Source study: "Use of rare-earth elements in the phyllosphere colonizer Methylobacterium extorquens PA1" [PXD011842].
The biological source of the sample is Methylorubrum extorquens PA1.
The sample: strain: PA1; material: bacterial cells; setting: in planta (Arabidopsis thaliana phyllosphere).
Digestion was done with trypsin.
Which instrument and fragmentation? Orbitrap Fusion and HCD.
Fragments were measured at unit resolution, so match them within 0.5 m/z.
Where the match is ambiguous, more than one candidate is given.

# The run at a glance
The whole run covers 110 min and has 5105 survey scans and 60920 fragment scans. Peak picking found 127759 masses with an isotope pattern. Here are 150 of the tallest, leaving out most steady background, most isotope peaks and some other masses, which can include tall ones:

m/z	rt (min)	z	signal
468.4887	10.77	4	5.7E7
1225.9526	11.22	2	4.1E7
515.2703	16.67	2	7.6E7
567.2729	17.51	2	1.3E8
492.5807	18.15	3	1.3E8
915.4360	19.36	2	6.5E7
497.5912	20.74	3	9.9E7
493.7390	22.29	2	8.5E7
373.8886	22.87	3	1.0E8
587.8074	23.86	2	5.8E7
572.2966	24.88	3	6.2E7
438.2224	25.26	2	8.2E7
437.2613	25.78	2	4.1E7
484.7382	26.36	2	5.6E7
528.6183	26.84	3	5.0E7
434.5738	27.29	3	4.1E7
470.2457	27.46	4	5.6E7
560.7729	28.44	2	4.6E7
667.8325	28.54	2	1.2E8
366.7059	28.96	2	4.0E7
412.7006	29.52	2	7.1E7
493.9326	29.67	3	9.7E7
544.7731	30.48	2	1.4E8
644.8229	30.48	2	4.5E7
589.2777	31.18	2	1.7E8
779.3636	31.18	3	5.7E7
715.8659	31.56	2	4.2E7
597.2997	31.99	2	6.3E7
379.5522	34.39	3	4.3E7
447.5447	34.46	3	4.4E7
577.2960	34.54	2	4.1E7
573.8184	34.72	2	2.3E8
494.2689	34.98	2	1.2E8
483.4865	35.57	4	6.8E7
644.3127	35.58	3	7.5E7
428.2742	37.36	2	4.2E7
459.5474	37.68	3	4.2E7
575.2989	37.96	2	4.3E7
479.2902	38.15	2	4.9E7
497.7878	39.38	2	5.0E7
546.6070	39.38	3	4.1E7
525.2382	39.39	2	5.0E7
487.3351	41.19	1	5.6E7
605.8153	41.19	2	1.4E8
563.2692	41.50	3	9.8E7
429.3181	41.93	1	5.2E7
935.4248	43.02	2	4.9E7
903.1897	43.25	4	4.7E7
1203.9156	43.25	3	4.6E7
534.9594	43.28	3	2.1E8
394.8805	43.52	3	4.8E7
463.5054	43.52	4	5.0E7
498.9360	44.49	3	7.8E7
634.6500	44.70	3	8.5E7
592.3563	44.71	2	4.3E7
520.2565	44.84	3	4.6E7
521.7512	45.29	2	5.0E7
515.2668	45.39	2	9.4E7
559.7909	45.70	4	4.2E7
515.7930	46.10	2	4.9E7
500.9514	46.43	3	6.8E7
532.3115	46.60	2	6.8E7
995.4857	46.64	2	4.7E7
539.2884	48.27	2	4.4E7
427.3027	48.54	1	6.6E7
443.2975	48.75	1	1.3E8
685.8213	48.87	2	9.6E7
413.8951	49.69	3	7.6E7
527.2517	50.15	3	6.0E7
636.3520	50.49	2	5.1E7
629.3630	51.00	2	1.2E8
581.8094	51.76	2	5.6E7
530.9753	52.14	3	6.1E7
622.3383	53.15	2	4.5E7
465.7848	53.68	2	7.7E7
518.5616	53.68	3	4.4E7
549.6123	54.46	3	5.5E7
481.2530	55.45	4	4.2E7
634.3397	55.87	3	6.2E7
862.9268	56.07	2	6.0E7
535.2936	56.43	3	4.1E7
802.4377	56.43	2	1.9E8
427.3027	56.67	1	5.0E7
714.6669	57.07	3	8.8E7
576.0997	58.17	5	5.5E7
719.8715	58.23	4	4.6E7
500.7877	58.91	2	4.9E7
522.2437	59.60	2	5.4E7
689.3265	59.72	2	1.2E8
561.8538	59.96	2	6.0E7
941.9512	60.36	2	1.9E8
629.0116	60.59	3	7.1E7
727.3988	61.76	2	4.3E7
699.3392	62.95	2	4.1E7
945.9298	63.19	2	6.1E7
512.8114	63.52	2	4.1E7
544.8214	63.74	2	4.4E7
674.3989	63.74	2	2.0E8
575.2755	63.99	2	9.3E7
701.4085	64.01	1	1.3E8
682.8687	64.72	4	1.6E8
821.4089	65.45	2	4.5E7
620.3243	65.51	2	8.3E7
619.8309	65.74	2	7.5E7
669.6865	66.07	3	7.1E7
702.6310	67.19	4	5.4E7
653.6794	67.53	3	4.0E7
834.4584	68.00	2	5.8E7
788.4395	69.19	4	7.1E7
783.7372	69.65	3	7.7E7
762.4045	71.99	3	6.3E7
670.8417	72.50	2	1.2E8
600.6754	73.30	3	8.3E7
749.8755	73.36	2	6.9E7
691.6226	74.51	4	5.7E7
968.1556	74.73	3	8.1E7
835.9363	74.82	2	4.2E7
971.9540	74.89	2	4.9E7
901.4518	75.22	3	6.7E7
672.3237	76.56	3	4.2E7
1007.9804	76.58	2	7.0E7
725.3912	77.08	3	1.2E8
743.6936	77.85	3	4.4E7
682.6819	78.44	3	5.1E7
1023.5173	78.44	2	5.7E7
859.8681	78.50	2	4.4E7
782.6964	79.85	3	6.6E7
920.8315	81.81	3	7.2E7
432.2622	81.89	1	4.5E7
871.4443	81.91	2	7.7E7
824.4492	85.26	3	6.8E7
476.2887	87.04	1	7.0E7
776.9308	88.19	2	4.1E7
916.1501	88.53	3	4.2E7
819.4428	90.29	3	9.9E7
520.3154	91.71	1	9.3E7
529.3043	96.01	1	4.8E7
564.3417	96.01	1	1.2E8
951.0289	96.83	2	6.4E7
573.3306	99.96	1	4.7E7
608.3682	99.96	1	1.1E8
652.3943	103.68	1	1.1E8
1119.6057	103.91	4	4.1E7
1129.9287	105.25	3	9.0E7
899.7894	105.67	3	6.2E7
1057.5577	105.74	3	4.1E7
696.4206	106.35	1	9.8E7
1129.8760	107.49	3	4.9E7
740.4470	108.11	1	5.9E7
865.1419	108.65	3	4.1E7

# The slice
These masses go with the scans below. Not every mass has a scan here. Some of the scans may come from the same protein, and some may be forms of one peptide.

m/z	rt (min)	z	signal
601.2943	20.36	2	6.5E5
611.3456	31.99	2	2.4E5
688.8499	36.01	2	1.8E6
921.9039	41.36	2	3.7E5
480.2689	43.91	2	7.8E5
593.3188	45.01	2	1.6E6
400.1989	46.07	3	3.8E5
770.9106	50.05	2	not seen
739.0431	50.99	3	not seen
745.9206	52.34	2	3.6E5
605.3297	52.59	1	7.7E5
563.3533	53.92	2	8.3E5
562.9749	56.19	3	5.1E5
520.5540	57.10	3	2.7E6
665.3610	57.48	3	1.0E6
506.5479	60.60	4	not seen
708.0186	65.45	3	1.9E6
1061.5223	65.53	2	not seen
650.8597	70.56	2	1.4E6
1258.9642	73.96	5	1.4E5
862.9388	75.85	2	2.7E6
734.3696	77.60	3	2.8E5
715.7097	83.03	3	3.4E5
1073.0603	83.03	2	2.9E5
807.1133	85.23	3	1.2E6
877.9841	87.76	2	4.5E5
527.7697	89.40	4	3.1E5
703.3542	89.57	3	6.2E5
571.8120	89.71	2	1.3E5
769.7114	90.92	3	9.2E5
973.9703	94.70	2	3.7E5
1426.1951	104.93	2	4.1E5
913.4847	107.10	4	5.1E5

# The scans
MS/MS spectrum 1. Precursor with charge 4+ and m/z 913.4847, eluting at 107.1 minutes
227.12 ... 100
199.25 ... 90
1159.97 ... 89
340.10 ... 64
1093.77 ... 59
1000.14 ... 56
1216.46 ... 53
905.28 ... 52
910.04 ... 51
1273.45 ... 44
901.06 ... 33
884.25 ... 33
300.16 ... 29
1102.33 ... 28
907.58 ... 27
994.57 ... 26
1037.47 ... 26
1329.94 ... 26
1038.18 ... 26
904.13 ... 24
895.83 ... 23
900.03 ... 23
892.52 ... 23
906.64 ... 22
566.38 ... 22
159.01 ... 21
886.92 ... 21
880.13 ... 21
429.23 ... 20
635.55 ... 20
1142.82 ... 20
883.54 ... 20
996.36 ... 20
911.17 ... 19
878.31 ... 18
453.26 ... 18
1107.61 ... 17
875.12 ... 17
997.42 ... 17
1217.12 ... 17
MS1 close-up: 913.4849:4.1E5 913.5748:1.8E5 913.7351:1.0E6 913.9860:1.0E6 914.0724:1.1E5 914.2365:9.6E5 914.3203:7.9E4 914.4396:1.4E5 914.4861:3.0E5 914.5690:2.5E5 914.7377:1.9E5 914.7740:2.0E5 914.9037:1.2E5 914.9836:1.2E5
Ions assigned:
y8	996.36
y18(2+)	1037.47
y19(2+)	1102.33
y20(2+)	1159.97
y21(2+)	1216.46
b2	227.12
b3	340.10
b8	994.57
b9	1107.61
y5-NH3	566.38
a2 or y3(2+)	199.25
immonium W	159.01
Peptide matches: {"LLLWEPELLLLDEPTNHLDAETVNWLEGHLK": "90%"}

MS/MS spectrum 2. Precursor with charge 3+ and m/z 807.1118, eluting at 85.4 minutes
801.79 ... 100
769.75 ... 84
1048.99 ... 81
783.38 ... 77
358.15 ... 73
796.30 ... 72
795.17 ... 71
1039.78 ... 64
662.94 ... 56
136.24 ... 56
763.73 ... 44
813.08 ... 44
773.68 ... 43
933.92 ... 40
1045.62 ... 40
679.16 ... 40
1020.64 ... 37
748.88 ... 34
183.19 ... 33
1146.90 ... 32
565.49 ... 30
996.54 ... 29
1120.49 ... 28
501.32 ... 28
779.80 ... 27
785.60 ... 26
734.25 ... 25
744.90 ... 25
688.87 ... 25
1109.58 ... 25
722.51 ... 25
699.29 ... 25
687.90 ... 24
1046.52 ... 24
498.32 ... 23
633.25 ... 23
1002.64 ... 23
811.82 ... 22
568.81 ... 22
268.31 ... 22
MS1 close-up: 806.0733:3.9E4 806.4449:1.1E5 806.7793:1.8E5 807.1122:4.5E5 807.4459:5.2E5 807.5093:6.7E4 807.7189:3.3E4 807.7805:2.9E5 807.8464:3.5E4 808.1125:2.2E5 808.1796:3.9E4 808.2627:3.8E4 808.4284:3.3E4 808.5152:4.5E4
Ions assigned:
y4	358.15
y10	1045.62
y11	1146.90
y13(2+)	699.29
y16(2+)	813.08
y21(2+)	1048.99
y23(3+)	769.75
b12(2+)	568.81
b14(2+)	687.90
b15(2+)	744.90
y5-NH3	501.32
y12-H2O(2+)	633.25
a2	183.19
y10 13C	1046.52
Peptide matches: {"IPLGPFVAGLGNHTIVTTLC(+57.02)PGGK": "90%"}

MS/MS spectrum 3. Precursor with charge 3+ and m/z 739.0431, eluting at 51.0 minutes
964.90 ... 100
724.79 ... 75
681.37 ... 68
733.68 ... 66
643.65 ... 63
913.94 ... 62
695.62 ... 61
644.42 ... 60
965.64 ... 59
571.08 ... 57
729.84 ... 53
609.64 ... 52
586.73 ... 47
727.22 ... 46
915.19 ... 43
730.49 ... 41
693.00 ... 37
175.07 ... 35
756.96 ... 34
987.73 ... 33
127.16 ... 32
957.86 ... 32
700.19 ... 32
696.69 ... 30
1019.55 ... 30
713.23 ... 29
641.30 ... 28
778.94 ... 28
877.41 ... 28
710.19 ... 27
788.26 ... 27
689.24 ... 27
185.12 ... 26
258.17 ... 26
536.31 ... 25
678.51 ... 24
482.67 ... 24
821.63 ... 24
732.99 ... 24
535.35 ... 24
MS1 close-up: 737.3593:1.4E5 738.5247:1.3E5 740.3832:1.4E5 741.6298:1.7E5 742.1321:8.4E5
Ions assigned:
y11(2+)	586.73
y13(2+)	693.00
y14(2+)	756.96
y15(2+)	821.63
y17(2+)	913.94
y18(2+)	964.90
y18(3+)	643.65
y1 or b1	175.07
y19(3+) or b19(3+)	681.37
precursor-H2O(3+)	732.99
Peptide matches: {"(+43.01)-MITGQEKPDGGRIEVGETVR": "35%", "other": "65%"}

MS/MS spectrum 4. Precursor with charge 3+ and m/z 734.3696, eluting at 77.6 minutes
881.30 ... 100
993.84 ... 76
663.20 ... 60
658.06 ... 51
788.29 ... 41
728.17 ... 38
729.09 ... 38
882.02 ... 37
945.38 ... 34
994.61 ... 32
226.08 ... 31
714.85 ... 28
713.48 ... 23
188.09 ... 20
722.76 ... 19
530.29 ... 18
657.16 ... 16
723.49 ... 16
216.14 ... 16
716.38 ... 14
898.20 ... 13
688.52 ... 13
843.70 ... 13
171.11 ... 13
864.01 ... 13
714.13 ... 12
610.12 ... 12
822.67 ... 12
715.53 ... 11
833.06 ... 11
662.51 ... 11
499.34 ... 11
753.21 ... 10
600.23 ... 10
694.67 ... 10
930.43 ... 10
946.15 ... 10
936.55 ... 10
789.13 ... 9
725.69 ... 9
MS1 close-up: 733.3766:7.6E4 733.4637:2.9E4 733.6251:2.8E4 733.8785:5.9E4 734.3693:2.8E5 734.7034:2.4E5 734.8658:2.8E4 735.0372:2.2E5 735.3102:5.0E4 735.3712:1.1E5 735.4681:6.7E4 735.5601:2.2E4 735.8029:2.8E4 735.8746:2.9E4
Ions assigned:
y5	530.29
y9(2+)	499.34
y12(2+)	658.06
y13(2+)	714.85
y14(2+)	788.29
y15(2+)	881.30
y16(2+)	945.38
y17(2+)	993.84
b2	216.14
a2	188.09
a8	930.43
Peptide matches: {"NTPQWFIAMDRPVDALGNR": "99%"}

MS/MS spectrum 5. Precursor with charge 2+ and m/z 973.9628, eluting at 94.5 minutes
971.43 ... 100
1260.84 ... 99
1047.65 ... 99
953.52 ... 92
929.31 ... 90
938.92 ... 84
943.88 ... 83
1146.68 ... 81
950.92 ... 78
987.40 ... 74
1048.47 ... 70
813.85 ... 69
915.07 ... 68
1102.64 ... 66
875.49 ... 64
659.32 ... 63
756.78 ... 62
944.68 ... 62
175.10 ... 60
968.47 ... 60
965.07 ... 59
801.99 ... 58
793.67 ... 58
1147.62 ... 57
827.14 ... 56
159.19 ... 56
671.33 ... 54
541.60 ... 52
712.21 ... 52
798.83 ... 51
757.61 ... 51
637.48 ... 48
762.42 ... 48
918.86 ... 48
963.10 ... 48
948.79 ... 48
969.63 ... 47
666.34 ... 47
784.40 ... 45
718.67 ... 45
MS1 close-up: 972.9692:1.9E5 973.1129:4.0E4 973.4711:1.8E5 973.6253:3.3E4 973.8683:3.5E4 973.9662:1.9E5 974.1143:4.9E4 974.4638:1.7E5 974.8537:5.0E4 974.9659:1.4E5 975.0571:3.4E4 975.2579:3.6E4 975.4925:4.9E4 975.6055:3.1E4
Ions assigned:
y8	1047.65
y9	1146.68
y13(2+)	801.99
b7-NH3	671.33
a2	159.19
precursor-H2O(2+)	965.07
y8 13C	1048.47
y9 13C	1147.62
Peptide matches: {"DAASSQQLVETFC(+57.02)SYLK": "90%"}

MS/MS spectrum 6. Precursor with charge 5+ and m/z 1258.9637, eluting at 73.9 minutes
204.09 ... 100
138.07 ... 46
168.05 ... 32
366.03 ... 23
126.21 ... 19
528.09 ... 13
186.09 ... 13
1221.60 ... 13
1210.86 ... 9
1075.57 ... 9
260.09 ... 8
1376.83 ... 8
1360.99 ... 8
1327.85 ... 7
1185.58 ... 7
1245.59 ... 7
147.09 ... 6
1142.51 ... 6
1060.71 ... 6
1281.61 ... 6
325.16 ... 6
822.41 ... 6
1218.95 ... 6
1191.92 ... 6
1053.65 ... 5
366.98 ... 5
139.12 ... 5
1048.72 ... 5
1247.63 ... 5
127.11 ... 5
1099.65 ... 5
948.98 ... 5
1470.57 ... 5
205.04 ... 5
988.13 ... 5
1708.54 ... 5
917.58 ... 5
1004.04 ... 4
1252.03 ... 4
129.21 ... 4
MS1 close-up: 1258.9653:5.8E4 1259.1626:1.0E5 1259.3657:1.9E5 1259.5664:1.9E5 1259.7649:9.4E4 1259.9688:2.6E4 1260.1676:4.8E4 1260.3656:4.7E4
Ions assigned: none made
Peptide matches: unassigned

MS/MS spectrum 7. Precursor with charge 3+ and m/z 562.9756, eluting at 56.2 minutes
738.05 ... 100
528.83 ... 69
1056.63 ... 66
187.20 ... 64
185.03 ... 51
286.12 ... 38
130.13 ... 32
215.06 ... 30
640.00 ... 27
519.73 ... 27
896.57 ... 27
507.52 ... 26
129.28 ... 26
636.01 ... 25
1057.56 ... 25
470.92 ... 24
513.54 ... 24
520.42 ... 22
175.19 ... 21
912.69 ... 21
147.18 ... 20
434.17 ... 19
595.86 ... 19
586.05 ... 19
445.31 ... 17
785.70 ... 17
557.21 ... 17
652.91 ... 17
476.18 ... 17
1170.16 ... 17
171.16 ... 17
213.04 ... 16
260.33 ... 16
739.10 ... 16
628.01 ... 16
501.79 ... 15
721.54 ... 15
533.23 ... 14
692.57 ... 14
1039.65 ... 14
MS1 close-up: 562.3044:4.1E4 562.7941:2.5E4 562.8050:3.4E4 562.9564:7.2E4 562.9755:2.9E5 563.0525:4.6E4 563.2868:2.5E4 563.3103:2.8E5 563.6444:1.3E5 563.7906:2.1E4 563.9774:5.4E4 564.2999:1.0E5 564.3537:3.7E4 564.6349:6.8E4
Ions assigned:
y1	147.18
y2	260.33
y8	896.57
y9	1056.63
y9(2+)	528.83
y11(2+)	636.01
b2	215.06
b10(2+)	533.23
y1-NH3	130.13
y6-NH3	721.54
a2	187.20
precursor-H2O(3+)	557.21
y9 13C	1057.56
Peptide matches: {"ITTTTIC(+57.02)GTDIHILK": "99%"}

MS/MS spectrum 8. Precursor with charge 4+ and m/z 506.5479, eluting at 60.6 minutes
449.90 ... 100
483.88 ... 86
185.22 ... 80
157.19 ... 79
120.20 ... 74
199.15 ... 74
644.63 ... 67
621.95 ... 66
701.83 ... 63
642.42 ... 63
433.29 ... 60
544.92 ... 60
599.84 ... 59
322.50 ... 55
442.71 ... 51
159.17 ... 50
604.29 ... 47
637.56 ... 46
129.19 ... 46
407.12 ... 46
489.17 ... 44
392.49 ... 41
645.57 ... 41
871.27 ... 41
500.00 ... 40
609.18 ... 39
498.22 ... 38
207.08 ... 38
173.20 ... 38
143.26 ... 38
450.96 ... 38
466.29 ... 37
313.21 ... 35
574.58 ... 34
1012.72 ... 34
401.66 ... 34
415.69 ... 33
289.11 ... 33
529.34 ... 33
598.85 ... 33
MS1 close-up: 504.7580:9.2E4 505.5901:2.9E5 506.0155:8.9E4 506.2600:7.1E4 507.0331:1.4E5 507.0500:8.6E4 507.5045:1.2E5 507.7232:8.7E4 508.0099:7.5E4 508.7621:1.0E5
Ions assigned:
y5	644.63
b2	185.22
y1-H2O	129.19
a2	157.19
immonium F	120.20
Peptide matches: {"ALVTSLRPEAEIVPFRPK": "60%", "other": "40%"}

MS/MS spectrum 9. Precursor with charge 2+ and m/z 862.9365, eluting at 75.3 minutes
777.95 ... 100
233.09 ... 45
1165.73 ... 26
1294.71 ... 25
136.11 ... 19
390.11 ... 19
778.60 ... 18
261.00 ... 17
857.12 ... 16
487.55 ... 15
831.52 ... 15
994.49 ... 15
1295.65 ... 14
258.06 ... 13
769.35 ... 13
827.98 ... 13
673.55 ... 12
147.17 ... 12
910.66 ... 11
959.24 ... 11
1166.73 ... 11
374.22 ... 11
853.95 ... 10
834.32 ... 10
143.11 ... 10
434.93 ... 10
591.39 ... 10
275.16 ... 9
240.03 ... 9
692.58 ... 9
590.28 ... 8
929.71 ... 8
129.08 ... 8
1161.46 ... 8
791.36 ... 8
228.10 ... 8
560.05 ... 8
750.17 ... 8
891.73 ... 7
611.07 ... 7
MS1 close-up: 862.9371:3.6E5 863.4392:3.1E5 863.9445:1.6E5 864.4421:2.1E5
Ions assigned:
y1	147.17
y2	275.16
y3	374.22
y4	487.55
y5	673.55
y7	831.52
y8	994.49
y10	1165.73
y11	1294.71
y13(2+)	777.95
b5	560.05
y1-H2O	129.08
y2-NH3	258.06
a2	143.11
precursor-H2O(2+)	853.95
immonium Y	136.11
y10 13C	1166.73
y11 13C	1295.65
Peptide matches: {"GIPYEGNYSAWLVQK": "99%"}

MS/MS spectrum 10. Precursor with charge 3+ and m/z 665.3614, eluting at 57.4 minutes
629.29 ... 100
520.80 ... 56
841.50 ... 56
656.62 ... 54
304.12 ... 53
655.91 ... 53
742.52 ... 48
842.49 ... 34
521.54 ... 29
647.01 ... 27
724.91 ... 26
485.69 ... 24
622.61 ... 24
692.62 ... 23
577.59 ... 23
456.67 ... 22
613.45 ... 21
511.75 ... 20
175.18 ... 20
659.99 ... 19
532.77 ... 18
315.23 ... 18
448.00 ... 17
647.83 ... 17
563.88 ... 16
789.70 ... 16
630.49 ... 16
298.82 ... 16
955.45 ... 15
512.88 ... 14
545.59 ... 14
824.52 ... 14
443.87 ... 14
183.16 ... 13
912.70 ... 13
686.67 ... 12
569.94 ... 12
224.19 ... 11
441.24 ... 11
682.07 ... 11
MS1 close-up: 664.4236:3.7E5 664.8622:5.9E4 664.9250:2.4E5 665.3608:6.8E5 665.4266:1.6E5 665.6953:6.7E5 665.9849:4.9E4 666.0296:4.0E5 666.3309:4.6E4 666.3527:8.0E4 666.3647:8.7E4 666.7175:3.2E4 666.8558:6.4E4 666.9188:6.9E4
Ions assigned:
y1	175.18
y2	304.12
y5	629.29
y5(2+)	315.23
y6	742.52
b9	912.70
b9(2+)	456.67
b10(2+)	520.80
b9-H2O(2+)	448.00
y10(2+) or b11(2+)	577.59
y7-NH3 or b8-NH3	824.52
y7 or b8	841.50
y5 13C	630.49
Peptide matches: {"QNNKVDAAAQIVIPIDER": "99%"}

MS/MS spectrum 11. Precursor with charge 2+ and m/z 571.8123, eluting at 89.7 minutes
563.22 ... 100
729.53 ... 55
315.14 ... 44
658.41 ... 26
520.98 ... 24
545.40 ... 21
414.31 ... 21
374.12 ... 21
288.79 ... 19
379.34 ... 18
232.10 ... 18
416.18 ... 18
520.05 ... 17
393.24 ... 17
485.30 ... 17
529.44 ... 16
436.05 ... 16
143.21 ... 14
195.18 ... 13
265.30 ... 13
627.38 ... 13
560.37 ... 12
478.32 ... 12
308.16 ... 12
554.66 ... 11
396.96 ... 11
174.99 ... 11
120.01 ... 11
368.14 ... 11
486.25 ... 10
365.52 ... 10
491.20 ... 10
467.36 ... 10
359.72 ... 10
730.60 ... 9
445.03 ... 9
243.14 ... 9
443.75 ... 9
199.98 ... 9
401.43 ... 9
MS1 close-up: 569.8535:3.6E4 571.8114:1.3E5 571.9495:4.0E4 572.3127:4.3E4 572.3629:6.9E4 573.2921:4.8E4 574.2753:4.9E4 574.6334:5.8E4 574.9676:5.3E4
Ions assigned:
y1	174.99
y2	232.10
y4	416.18
y5	545.40
y6	658.41
y7	729.53
y7(2+)	365.52
b2	199.98
b3	315.14
b4	414.31
b5	485.30
b5-H2O	467.36
precursor-H2O(2+)	563.22
y7 13C	730.60
Peptide matches: {"(+43.01)-GVDVAIEALGR": "85%", "other": "15%"}

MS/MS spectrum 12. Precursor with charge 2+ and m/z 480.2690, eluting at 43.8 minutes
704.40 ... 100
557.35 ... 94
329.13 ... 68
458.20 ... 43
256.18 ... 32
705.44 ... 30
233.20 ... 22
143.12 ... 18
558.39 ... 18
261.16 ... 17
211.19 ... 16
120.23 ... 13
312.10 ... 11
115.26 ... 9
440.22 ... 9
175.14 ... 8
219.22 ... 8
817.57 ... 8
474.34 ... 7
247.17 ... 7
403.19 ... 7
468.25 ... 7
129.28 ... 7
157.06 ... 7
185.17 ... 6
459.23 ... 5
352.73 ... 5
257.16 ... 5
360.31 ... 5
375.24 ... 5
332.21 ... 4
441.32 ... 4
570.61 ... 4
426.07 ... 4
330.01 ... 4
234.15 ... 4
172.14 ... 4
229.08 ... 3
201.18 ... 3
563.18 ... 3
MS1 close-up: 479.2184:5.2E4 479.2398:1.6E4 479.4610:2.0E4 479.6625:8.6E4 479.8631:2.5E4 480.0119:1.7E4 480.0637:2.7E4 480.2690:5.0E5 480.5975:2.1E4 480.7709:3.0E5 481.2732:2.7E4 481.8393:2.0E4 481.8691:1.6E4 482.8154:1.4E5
Ions assigned:
y1	175.14
y3	329.13
y4	458.20
y5	557.35
y6	704.40
y6(2+)	352.73
y7	817.57
b2	143.12
b3	256.18
b4	403.19
y1-H2O	157.06
y3-NH3	312.10
y4-H2O	440.22
a4	375.24
a5	474.34
immonium F	120.23
y4 13C	459.23
y5 13C	558.39
y6 13C	705.44
Peptide matches: {"AAIFVEPGR": "99%"}

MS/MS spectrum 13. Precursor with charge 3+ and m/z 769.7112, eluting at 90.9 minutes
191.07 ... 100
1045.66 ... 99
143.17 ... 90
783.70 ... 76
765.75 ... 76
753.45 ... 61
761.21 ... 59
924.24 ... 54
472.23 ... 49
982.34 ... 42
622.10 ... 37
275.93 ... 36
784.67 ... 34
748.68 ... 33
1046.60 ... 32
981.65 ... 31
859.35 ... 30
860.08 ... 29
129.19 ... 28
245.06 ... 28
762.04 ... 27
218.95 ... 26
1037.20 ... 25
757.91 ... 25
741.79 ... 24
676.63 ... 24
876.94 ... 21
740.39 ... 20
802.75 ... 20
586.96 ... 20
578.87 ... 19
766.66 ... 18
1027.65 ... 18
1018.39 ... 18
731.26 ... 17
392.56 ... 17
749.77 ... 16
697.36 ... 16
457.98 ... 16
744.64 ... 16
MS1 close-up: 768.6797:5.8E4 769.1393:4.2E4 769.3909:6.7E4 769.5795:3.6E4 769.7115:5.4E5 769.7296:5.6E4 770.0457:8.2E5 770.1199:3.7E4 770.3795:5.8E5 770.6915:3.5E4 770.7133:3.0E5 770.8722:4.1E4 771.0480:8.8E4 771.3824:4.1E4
Ions assigned:
y4	472.23
y9	1027.65
y11(2+)	622.10
y15(2+)	859.35
b2	218.95
b3	275.93
a2	191.07
Peptide matches: {"SMGADEIVDFSKEDPVDAILR": "90%"}

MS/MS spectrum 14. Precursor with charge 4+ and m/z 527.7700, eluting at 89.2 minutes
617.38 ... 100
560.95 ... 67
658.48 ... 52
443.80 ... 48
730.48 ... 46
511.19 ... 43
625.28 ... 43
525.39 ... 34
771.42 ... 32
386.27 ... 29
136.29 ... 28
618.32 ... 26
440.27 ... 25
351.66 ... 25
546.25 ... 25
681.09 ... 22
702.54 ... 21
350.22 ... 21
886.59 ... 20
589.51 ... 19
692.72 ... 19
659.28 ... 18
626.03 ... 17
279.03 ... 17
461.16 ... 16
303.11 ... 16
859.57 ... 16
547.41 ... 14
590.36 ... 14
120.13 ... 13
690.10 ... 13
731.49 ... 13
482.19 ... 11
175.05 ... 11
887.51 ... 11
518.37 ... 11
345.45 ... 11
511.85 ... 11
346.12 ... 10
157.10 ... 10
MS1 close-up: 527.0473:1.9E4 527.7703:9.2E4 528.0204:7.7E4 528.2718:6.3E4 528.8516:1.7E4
Ions assigned:
y1	175.05
y2	303.11
y3	440.27
y4	511.19
y5	658.48
y6	771.42
y6(2+)	386.27
y7	886.59
y7(2+)	443.80
y8(2+)	525.39
y9(2+)	560.95
y10(2+)	625.28
y11(2+)	690.10
b4	546.25
b5	617.38
b6	730.48
b7	859.57
y1-H2O	157.10
a4	518.37
immonium F	120.13
immonium Y	136.29
b5 13C	618.32
b6 13C	731.49
y7 13C	887.51
Peptide matches: {"FRLEAIEEAYDLFAHQR": "99%"}

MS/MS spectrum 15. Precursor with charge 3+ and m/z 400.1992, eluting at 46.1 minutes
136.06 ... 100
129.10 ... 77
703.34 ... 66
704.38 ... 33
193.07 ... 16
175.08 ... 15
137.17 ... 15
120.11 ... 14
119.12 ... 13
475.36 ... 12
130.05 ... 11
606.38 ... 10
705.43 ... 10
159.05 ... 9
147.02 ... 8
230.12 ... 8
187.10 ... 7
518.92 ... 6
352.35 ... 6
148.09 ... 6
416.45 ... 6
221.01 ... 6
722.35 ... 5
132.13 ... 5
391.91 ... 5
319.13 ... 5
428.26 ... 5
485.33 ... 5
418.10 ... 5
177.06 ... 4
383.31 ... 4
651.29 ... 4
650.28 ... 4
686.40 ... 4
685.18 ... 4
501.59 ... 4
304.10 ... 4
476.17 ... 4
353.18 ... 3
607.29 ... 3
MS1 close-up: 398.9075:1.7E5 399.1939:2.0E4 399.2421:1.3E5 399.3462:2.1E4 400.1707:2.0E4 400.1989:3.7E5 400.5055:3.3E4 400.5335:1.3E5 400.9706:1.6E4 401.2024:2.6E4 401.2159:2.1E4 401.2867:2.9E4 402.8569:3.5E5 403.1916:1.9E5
Ions assigned:
y1	175.08
y3	418.10
y4	475.36
y5	606.38
y6	703.34
y6(2+)	352.35
y7(2+)	416.45
b2	221.01
a2	193.07
immonium F	120.11
immonium Y	136.06
immonium W	159.05
y4 13C	476.17
y5 13C	607.29
y6 13C	704.38
Peptide matches: {"YGFKPMGGWR": "95%"}

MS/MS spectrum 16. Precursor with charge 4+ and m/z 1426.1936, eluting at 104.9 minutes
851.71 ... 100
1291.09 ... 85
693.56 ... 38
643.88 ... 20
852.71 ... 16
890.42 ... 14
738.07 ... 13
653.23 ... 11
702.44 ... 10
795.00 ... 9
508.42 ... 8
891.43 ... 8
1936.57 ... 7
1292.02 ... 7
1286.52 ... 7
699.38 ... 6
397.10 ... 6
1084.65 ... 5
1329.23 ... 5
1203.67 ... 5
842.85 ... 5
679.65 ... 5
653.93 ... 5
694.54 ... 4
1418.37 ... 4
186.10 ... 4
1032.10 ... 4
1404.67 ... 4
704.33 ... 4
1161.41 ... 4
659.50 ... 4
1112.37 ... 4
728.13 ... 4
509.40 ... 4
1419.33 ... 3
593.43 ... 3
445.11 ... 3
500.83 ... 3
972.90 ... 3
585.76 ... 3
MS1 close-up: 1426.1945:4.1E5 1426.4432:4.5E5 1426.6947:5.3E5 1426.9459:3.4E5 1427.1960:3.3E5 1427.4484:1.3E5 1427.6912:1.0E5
Ions assigned: none made
Peptide matches: not identified

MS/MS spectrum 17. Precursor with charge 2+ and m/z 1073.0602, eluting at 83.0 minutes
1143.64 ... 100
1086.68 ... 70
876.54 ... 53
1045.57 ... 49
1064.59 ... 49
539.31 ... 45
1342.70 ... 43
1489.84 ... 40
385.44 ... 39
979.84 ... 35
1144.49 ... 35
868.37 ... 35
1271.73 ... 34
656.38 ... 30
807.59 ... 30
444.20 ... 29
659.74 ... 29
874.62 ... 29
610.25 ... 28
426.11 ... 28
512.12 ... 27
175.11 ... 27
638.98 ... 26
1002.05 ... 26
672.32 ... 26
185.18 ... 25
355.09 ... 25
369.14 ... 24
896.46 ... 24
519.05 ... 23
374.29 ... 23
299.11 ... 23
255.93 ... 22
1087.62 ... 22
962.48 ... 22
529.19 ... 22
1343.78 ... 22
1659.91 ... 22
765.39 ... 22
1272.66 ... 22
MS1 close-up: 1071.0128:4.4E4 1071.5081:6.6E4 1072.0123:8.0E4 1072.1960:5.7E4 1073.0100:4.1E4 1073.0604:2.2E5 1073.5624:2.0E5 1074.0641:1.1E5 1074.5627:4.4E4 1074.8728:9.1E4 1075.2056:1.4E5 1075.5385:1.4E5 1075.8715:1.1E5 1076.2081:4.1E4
Ions assigned:
y1	175.11
y4	374.29
y9	876.54
y11	1086.68
y12	1143.64
y13	1271.73
y14	1342.70
y14(2+)	672.32
y15	1489.84
y17	1659.91
b7	656.38
b9	874.62
b4-H2O	369.14
b6-H2O	539.31
y11 13C	1087.62
y12 13C	1144.49
y13 13C	1272.66
y14 13C	1343.78
Peptide matches: {"IGDTVAVFAQGPIGLC(+57.02)ATAGAR": "90%"}

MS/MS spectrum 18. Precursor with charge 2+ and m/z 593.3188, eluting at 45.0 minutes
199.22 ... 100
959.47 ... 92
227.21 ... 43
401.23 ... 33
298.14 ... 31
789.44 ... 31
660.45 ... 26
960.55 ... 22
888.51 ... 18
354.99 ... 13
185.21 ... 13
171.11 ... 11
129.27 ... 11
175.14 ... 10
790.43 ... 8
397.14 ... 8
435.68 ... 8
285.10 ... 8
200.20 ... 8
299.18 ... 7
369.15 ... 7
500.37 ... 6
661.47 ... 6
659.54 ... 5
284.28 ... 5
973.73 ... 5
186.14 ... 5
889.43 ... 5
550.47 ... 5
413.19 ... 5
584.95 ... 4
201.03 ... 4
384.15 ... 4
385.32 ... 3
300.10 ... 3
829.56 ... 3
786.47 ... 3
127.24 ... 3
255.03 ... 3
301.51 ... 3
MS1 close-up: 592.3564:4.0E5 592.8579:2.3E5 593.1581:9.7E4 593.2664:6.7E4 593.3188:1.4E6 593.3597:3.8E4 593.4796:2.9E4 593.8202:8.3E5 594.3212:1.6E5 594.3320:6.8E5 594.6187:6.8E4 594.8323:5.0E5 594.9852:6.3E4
Ions assigned:
y1	175.14
y3	401.23
y4	500.37
y5	660.45
y6	789.44
y7	888.51
y8	959.47
b2	227.21
b3	298.14
b4	397.14
y3-NH3	384.15
a2	199.22
y5 13C	661.47
y6 13C	790.43
y7 13C	889.43
y8 13C	960.55
Peptide matches: {"IIAVEC(+57.02)VPER": "99%"}

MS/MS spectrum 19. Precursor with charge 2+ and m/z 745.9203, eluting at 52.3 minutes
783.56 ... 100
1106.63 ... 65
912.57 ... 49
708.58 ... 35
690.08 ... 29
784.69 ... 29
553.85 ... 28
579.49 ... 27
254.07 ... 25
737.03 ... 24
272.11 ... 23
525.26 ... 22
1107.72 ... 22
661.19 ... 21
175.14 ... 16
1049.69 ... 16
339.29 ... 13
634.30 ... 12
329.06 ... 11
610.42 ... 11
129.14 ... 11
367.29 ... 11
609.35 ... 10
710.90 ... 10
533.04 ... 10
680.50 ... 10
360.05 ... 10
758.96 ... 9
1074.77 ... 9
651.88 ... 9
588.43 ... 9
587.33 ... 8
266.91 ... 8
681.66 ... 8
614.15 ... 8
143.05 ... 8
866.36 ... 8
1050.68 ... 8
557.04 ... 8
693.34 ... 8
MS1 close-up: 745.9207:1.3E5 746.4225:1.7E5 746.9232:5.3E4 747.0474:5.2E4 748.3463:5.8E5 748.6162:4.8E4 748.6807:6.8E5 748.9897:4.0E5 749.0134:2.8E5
Ions assigned:
y1	175.14
y5	587.33
y7	783.56
y8	912.57
y9	1049.69
y9(2+)	525.26
y10	1106.63
y10(2+)	553.85
y11(2+)	610.42
y12(2+)	661.19
b3	272.11
b6	579.49
b11	1074.77
b4-H2O	367.29
a2	143.05
y13-H2O(2+) or b7	708.58
precursor-H2O(2+)	737.03
y7 13C	784.69
y9 13C	1050.68
y10 13C	1107.72
Peptide matches: {"GLTIGHEPVGIIER": "65%", "GLTIGHEPVGLIER": "35%"}
Mass alone cannot separate the I and L versions.

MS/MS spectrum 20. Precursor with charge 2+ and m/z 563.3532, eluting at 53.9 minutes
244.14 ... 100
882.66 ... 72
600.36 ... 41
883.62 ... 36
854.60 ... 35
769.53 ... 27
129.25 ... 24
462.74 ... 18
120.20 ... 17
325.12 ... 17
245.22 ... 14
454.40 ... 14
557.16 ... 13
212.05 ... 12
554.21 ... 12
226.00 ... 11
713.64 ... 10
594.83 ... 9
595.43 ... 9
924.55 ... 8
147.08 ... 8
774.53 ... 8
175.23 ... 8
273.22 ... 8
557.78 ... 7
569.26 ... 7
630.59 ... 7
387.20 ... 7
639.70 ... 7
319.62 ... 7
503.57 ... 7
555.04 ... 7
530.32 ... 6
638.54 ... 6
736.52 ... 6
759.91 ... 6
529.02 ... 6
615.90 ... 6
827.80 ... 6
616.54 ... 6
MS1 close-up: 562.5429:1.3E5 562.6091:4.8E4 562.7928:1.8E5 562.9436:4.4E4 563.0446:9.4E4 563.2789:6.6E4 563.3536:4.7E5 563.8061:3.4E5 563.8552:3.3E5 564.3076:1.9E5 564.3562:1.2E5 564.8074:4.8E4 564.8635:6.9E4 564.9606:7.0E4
Ions assigned:
y1	147.08
y2	244.14
y5	557.16
b5	569.26
b7	769.53
b8	882.66
b6-H2O	638.54
a1 or y1-H2O	129.25
precursor-H2O(2+)	554.21
b8 13C	883.62
Peptide matches: {"RLGIESIIPK": "70%", "other": "30%"}

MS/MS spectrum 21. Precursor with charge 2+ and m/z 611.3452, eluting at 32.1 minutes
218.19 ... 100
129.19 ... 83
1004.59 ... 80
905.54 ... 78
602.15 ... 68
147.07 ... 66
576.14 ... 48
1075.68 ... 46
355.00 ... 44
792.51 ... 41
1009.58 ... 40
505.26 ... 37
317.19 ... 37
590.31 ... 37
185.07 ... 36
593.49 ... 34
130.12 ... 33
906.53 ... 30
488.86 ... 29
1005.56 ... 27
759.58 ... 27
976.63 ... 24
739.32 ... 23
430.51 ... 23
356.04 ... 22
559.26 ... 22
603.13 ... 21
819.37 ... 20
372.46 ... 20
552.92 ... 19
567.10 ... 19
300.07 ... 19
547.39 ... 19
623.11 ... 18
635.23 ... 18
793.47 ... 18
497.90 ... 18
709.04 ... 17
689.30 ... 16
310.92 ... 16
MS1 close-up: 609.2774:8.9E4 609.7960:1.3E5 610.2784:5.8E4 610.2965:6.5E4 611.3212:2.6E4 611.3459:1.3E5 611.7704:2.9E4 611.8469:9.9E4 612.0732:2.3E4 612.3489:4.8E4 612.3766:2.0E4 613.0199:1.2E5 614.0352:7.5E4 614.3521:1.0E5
Ions assigned:
y1	147.07
y2	218.19
y3	317.19
y4	430.51
y5	559.26
b6	792.51
b7	905.54
b8	1004.59
b9	1075.68
y1-H2O	129.19
a8	976.63
precursor-H2O(2+)	602.15
b6 13C	793.47
b7 13C	906.53
b8 13C	1005.56
Peptide matches: {"ITRYEELVAK": "99%"}

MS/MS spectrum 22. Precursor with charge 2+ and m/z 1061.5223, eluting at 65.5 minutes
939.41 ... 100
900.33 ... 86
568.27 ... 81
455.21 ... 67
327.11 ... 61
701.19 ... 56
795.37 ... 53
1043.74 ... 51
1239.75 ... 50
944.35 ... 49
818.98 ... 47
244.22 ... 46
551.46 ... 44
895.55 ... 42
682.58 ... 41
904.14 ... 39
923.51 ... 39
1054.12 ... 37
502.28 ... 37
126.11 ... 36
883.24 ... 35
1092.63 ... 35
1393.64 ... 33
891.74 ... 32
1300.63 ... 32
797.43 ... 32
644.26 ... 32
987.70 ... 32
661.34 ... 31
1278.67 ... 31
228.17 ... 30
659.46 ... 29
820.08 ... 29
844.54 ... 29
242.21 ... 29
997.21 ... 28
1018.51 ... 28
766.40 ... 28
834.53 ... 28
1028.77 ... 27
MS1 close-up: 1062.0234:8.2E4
Ions assigned:
y5	502.28
y11	1092.63
y12	1278.67
y13	1393.64
y15(2+)	818.98
y17(2+)	904.14
b8	844.54
b12(2+)	659.46
y2-H2O	228.17
y18(2+) or b18(2+)	939.41
Peptide matches: {"IMAGIDKDWTGEGFVAQGAR": "90%"}

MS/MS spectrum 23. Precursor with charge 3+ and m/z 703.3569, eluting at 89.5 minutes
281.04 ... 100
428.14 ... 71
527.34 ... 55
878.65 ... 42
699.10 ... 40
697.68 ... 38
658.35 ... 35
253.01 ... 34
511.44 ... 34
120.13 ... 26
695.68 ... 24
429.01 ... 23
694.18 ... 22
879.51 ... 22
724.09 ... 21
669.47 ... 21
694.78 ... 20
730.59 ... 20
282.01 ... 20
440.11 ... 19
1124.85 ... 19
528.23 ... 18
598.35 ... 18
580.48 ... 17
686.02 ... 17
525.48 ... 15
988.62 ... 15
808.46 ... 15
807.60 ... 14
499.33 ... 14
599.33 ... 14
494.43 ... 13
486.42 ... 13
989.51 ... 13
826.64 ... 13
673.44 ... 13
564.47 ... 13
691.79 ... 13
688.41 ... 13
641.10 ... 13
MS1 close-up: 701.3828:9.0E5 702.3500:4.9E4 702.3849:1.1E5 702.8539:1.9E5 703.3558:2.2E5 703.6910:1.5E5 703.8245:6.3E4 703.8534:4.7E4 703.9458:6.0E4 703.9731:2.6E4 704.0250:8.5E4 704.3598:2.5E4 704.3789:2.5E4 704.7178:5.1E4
The same neutral mass as scan 14, in a different charge state and at about the same time. Recurring here: that scan's b6, y3, y4, y5 and y8(2+).
Ions assigned:
y3	440.11
y4	511.44
y5	658.35
y8(2+)	525.48
b6	730.59
b8	988.62
b11(2+)	669.47
precursor-H2O(3+)	697.68
immonium F	120.13
Peptide matches: {"FRLEAIEEAYDLFAHQR": "90%"}

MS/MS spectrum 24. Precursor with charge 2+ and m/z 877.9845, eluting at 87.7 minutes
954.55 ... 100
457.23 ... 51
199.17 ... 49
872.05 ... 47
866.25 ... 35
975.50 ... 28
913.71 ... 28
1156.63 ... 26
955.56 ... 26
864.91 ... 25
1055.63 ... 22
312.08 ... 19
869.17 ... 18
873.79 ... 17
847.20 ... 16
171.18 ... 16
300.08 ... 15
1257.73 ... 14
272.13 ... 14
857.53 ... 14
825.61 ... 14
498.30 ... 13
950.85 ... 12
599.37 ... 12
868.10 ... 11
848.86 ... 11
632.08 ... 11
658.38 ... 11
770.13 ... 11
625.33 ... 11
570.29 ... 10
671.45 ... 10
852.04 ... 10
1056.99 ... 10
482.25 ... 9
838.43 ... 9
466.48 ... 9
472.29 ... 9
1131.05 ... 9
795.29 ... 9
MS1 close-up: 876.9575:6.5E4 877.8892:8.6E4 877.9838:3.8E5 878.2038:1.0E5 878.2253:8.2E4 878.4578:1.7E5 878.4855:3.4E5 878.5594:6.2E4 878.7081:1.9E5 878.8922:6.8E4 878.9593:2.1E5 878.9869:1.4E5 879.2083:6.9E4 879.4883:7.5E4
Ions assigned:
y4	457.23
y5	570.29
y6	671.45
y7	857.53
y8	954.55
y9	1055.63
y10	1156.63
y11	1257.73
b2	199.17
b4	498.30
b5	599.37
y2-NH3	272.13
a2	171.18
precursor-H2O(2+)	869.17
y8 13C	955.56
Peptide matches: {"VVIWTTTPWTLPANR": "99%"}

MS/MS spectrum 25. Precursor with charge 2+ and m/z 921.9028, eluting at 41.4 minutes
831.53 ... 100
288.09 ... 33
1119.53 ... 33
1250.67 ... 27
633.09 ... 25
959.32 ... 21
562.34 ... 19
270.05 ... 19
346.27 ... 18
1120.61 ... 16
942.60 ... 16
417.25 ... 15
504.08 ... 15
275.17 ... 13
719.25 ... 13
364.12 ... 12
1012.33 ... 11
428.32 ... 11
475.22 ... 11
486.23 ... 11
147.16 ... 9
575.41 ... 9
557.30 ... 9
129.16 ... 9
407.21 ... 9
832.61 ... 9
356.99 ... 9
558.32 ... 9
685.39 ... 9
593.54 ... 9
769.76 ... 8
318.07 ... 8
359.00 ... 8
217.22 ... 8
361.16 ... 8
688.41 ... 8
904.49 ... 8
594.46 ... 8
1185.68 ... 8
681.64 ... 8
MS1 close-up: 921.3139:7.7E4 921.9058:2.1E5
Ions assigned:
y1	147.16
y2	275.17
y3	346.27
y4	475.22
y5	562.34
y6	633.09
y8	831.53
y9	959.32
y10	1119.53
y11	1250.67
b3	288.09
b9	1012.33
y1-H2O	129.16
b3-H2O	270.05
b4-H2O	417.25
b5-H2O	504.08
b6-H2O	575.41
a4	407.21
y8 13C	832.61
y10 13C	1120.61
Peptide matches: {"ASEFSAMC(+57.02)QPTASEAQK": "99%"}

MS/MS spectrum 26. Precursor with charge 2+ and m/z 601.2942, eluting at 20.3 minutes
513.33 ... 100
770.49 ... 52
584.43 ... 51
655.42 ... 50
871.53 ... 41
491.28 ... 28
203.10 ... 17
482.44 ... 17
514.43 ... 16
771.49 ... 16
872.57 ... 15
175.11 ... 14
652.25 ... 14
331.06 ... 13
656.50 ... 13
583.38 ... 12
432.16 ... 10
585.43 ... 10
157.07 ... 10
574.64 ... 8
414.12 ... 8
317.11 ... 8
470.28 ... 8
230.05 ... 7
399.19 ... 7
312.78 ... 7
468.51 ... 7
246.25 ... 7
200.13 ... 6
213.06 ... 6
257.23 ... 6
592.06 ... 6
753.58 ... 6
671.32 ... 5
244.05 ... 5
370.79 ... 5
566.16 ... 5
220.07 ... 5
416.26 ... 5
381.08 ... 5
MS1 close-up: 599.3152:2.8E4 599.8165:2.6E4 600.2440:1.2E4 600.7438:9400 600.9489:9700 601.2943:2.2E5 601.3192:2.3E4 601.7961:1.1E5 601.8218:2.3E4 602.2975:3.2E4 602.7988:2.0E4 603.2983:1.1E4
Ions assigned:
y2	246.25
y3	317.11
y4	416.26
y5	513.33
y6	584.43
y7	655.42
y8	770.49
y9	871.53
b2	203.10
b3	331.06
b4	432.16
y1-H2O	157.07
y4-NH3	399.19
y10-H2O(2+)	491.28
b4-H2O	414.12
b7-H2O	671.32
y1 or a2	175.11
y5 13C	514.43
y6 13C	585.43
y7 13C	656.50
y8 13C	771.49
y9 13C	872.57
Peptide matches: {"SDQTDAAPVAAR": "99%"}

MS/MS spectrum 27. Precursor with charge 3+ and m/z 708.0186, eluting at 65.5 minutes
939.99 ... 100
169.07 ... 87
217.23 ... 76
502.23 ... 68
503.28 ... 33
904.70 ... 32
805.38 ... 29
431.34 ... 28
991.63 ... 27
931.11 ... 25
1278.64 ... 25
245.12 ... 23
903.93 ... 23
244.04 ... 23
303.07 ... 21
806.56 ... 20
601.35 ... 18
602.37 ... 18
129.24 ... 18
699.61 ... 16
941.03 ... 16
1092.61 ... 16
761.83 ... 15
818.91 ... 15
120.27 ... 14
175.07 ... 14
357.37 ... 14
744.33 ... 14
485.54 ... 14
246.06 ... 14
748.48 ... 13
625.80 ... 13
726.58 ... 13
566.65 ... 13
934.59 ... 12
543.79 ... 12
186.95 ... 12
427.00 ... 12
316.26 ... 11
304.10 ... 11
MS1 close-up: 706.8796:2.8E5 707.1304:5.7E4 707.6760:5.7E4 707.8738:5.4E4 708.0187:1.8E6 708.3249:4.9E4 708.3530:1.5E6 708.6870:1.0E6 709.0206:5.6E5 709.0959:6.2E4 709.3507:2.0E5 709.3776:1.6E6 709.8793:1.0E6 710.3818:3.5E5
Same neutral mass as scan 22, at another charge and at about the same time. The peaks in common include that scan's y5, y11, y12, y15(2+) and y17(2+).
Ions assigned:
y1	175.07
y3	303.07
y4	431.34
y5	502.23
y7	748.48
y8	805.38
y9	934.59
y10	991.63
y11	1092.61
y12	1278.64
y15(2+)	818.91
y17(2+)	903.93
b2	245.12
b3	316.26
b10(2+)	566.65
a2	217.23
y6 or b6	601.35
b14(2+) or y14(2+)	761.83
immonium F	120.27
Peptide matches: {"IMAGIDKDWTGEGFVAQGAR": "99%"}

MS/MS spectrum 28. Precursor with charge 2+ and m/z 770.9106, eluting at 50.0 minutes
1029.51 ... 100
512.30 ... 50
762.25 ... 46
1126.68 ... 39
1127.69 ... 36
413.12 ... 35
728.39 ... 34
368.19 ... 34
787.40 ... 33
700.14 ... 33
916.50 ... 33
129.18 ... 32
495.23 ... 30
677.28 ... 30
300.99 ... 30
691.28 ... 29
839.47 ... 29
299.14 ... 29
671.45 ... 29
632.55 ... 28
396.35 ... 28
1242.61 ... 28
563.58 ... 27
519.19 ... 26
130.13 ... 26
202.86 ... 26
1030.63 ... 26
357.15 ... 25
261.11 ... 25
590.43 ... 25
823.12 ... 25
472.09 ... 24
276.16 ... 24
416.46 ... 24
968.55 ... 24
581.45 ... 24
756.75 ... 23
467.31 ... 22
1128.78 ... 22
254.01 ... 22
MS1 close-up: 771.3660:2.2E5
Ions assigned:
y2	261.11
y6	787.40
y7	916.50
y8	1029.51
y10	1242.61
b3	299.14
b4	413.12
b5	512.30
y1-H2O	129.18
y3-NH3	357.15
b5-NH3	495.23
precursor-H2O(2+)	762.25
y8 13C	1030.63
Peptide matches: {"LGQNVIEFEHLNK": "99%"}

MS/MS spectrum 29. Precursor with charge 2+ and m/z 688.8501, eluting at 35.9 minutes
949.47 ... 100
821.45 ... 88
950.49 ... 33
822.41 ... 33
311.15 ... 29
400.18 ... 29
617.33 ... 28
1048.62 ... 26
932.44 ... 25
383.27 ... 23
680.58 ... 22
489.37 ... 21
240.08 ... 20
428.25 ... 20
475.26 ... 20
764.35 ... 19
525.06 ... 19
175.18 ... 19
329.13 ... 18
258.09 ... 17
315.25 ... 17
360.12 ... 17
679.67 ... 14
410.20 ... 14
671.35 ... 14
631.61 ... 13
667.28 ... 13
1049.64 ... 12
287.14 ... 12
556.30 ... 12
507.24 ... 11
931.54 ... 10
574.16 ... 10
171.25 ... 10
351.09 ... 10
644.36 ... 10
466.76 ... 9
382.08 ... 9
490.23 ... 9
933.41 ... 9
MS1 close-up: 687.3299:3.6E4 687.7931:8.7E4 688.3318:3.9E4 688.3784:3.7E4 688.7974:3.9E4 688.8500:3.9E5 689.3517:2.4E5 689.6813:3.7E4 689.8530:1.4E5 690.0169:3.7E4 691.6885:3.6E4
Ions assigned:
y1	175.18
y3	360.12
y4	489.37
y5	617.33
y6	764.35
y7	821.45
y8	949.47
y8(2+)	475.26
y9	1048.62
y9(2+)	525.06
b2	171.25
b3	258.09
b4	329.13
b5	428.25
b6	556.30
y8-NH3	932.44
b3-H2O	240.08
b4-H2O	311.15
b5-H2O	410.20
a5	400.18
y4 13C	490.23
y7 13C	822.41
y8-NH3 13C	933.41
y8 13C	950.49
y9 13C	1049.64
Peptide matches: {"LGSAVQGFQEGQR": "99%"}

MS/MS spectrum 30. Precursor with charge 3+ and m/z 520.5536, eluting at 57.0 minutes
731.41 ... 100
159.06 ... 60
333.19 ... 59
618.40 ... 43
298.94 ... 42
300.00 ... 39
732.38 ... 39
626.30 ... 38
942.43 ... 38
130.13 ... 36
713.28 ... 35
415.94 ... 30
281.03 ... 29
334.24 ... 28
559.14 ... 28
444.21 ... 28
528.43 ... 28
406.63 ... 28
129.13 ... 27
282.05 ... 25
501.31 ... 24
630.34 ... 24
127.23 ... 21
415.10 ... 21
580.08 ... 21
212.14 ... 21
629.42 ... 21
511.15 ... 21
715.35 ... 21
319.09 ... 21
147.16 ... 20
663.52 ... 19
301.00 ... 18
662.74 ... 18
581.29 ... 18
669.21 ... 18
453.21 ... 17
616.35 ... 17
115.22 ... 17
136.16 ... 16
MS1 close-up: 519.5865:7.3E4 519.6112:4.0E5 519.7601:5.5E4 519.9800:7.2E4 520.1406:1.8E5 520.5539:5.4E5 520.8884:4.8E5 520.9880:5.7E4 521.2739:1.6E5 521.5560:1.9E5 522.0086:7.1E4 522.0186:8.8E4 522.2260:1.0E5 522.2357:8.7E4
Ions assigned: none made
Peptide matches: unknown

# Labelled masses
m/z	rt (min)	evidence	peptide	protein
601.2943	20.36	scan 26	SDQTDAAPVAAR	ileS
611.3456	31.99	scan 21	ITRYEELVAK	ettA
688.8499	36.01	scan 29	LGSAVQGFQEGQR	NAD(P)-dependent alcohol dehydrogenase (A0AAX3WB77)
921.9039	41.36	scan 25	ASEFSAMC(+57.02)QPTASEAQK	Rap1a immunity protein domain-containing protein (A0AAX3WMD5)
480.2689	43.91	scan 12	AAIFVEPGR	NAD(P)-dependent alcohol dehydrogenase (A0AAX3WB77)
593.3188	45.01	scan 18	IIAVEC(+57.02)VPER	NAD(P)-dependent alcohol dehydrogenase (A0AAX3WB77)
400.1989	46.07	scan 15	YGFKPMGGWR	NAD(P)-dependent alcohol dehydrogenase (A0AAX3WB77)
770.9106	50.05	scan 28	LGQNVIEFEHLNK	ettA
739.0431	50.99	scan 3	(+43.01)-MITGQEKPDGGRIEVGETVR (only a guess)	ettA, if the peptide is right
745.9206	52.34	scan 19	GLTIGHEPVGIIER (I or L uncertain)	NAD(P)-dependent alcohol dehydrogenase (A0AAX3WB77)
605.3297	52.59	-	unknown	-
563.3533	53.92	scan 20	RLGIESIIPK (uncertain)	ettA, if the peptide is right
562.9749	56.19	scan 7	ITTTTIC(+57.02)GTDIHILK	NAD(P)-dependent alcohol dehydrogenase (A0AAX3WB77)
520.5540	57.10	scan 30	unknown	-
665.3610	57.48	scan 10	QNNKVDAAAQIVIPIDER	ettA
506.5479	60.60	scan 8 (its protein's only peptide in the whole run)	ALVTSLRPEAEIVPFRPK (uncertain)	histidine kinase (A0AAX3WEN0), if the peptide is right (rests on one peptide)
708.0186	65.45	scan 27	IMAGIDKDWTGEGFVAQGAR	ettA
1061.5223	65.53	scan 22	IMAGIDKDWTGEGFVAQGAR	ettA
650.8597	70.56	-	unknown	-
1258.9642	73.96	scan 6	unknown	-
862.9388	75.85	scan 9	GIPYEGNYSAWLVQK	ettA
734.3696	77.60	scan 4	NTPQWFIAMDRPVDALGNR	ileS
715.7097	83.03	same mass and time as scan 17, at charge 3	IGDTVAVFAQGPIGLC(+57.02)ATAGAR	NAD(P)-dependent alcohol dehydrogenase (A0AAX3WB77)
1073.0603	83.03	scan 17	IGDTVAVFAQGPIGLC(+57.02)ATAGAR	NAD(P)-dependent alcohol dehydrogenase (A0AAX3WB77)
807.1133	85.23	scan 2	IPLGPFVAGLGNHTIVTTLC(+57.02)PGGK	NAD(P)-dependent alcohol dehydrogenase (A0AAX3WB77)
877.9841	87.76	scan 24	VVIWTTTPWTLPANR	ileS
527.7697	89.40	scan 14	FRLEAIEEAYDLFAHQR	NAD(P)-dependent alcohol dehydrogenase (A0AAX3WB77)
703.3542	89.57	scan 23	FRLEAIEEAYDLFAHQR	NAD(P)-dependent alcohol dehydrogenase (A0AAX3WB77)
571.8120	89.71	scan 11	(+43.01)-GVDVAIEALGR	NAD(P)-dependent alcohol dehydrogenase (A0AAX3WB77)
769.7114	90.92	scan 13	SMGADEIVDFSKEDPVDAILR	NAD(P)-dependent alcohol dehydrogenase (A0AAX3WB77)
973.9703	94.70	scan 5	DAASSQQLVETFC(+57.02)SYLK	Rap1a immunity protein domain-containing protein (A0AAX3WMD5)
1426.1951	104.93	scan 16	unknown	-
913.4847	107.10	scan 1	LLLWEPELLLLDEPTNHLDAETVNWLEGHLK	ettA

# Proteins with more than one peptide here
- Scans 1, 9, 10, 21, 22, 27 and 28: 6 peptides of Energy-dependent translational throttle protein EttA (ettA, A0A1S1P0Y7, Methylorubrum extorquens). These scans cover residues 52-71, 171-201, 232-246 and 286-326 of its 550 residues. Scans 3 and 20 may belong here too.
- Scans 2, 7, 11, 12, 13, 14, 15, 17, 18, 19, 23 and 29: 11 peptides of NAD(P)-dependent alcohol dehydrogenase (KEC54_19310, A0AAX3WB77, Methylorubrum extorquens). These scans cover residues 22-30, 50-64, 72-98, 127-136, 191-212, 219-228, 234-254, 260-270, 299-322 and 347-363 of its 373 residues.
- Scans 4, 24 and 26: 3 peptides of Isoleucine--tRNA ligase (ileS, A0A2N9AS43, Methylorubrum extorquens). These scans cover residues 2-13, 243-257 and 454-472 of its 991 residues.
- Scans 5 and 25: 2 peptides of Rap1a immunity protein domain-containing protein (KEC54_00480, A0AAX3WMD5, Methylorubrum extorquens). These scans cover residues 29-45 and 68-84 of its 110 residues.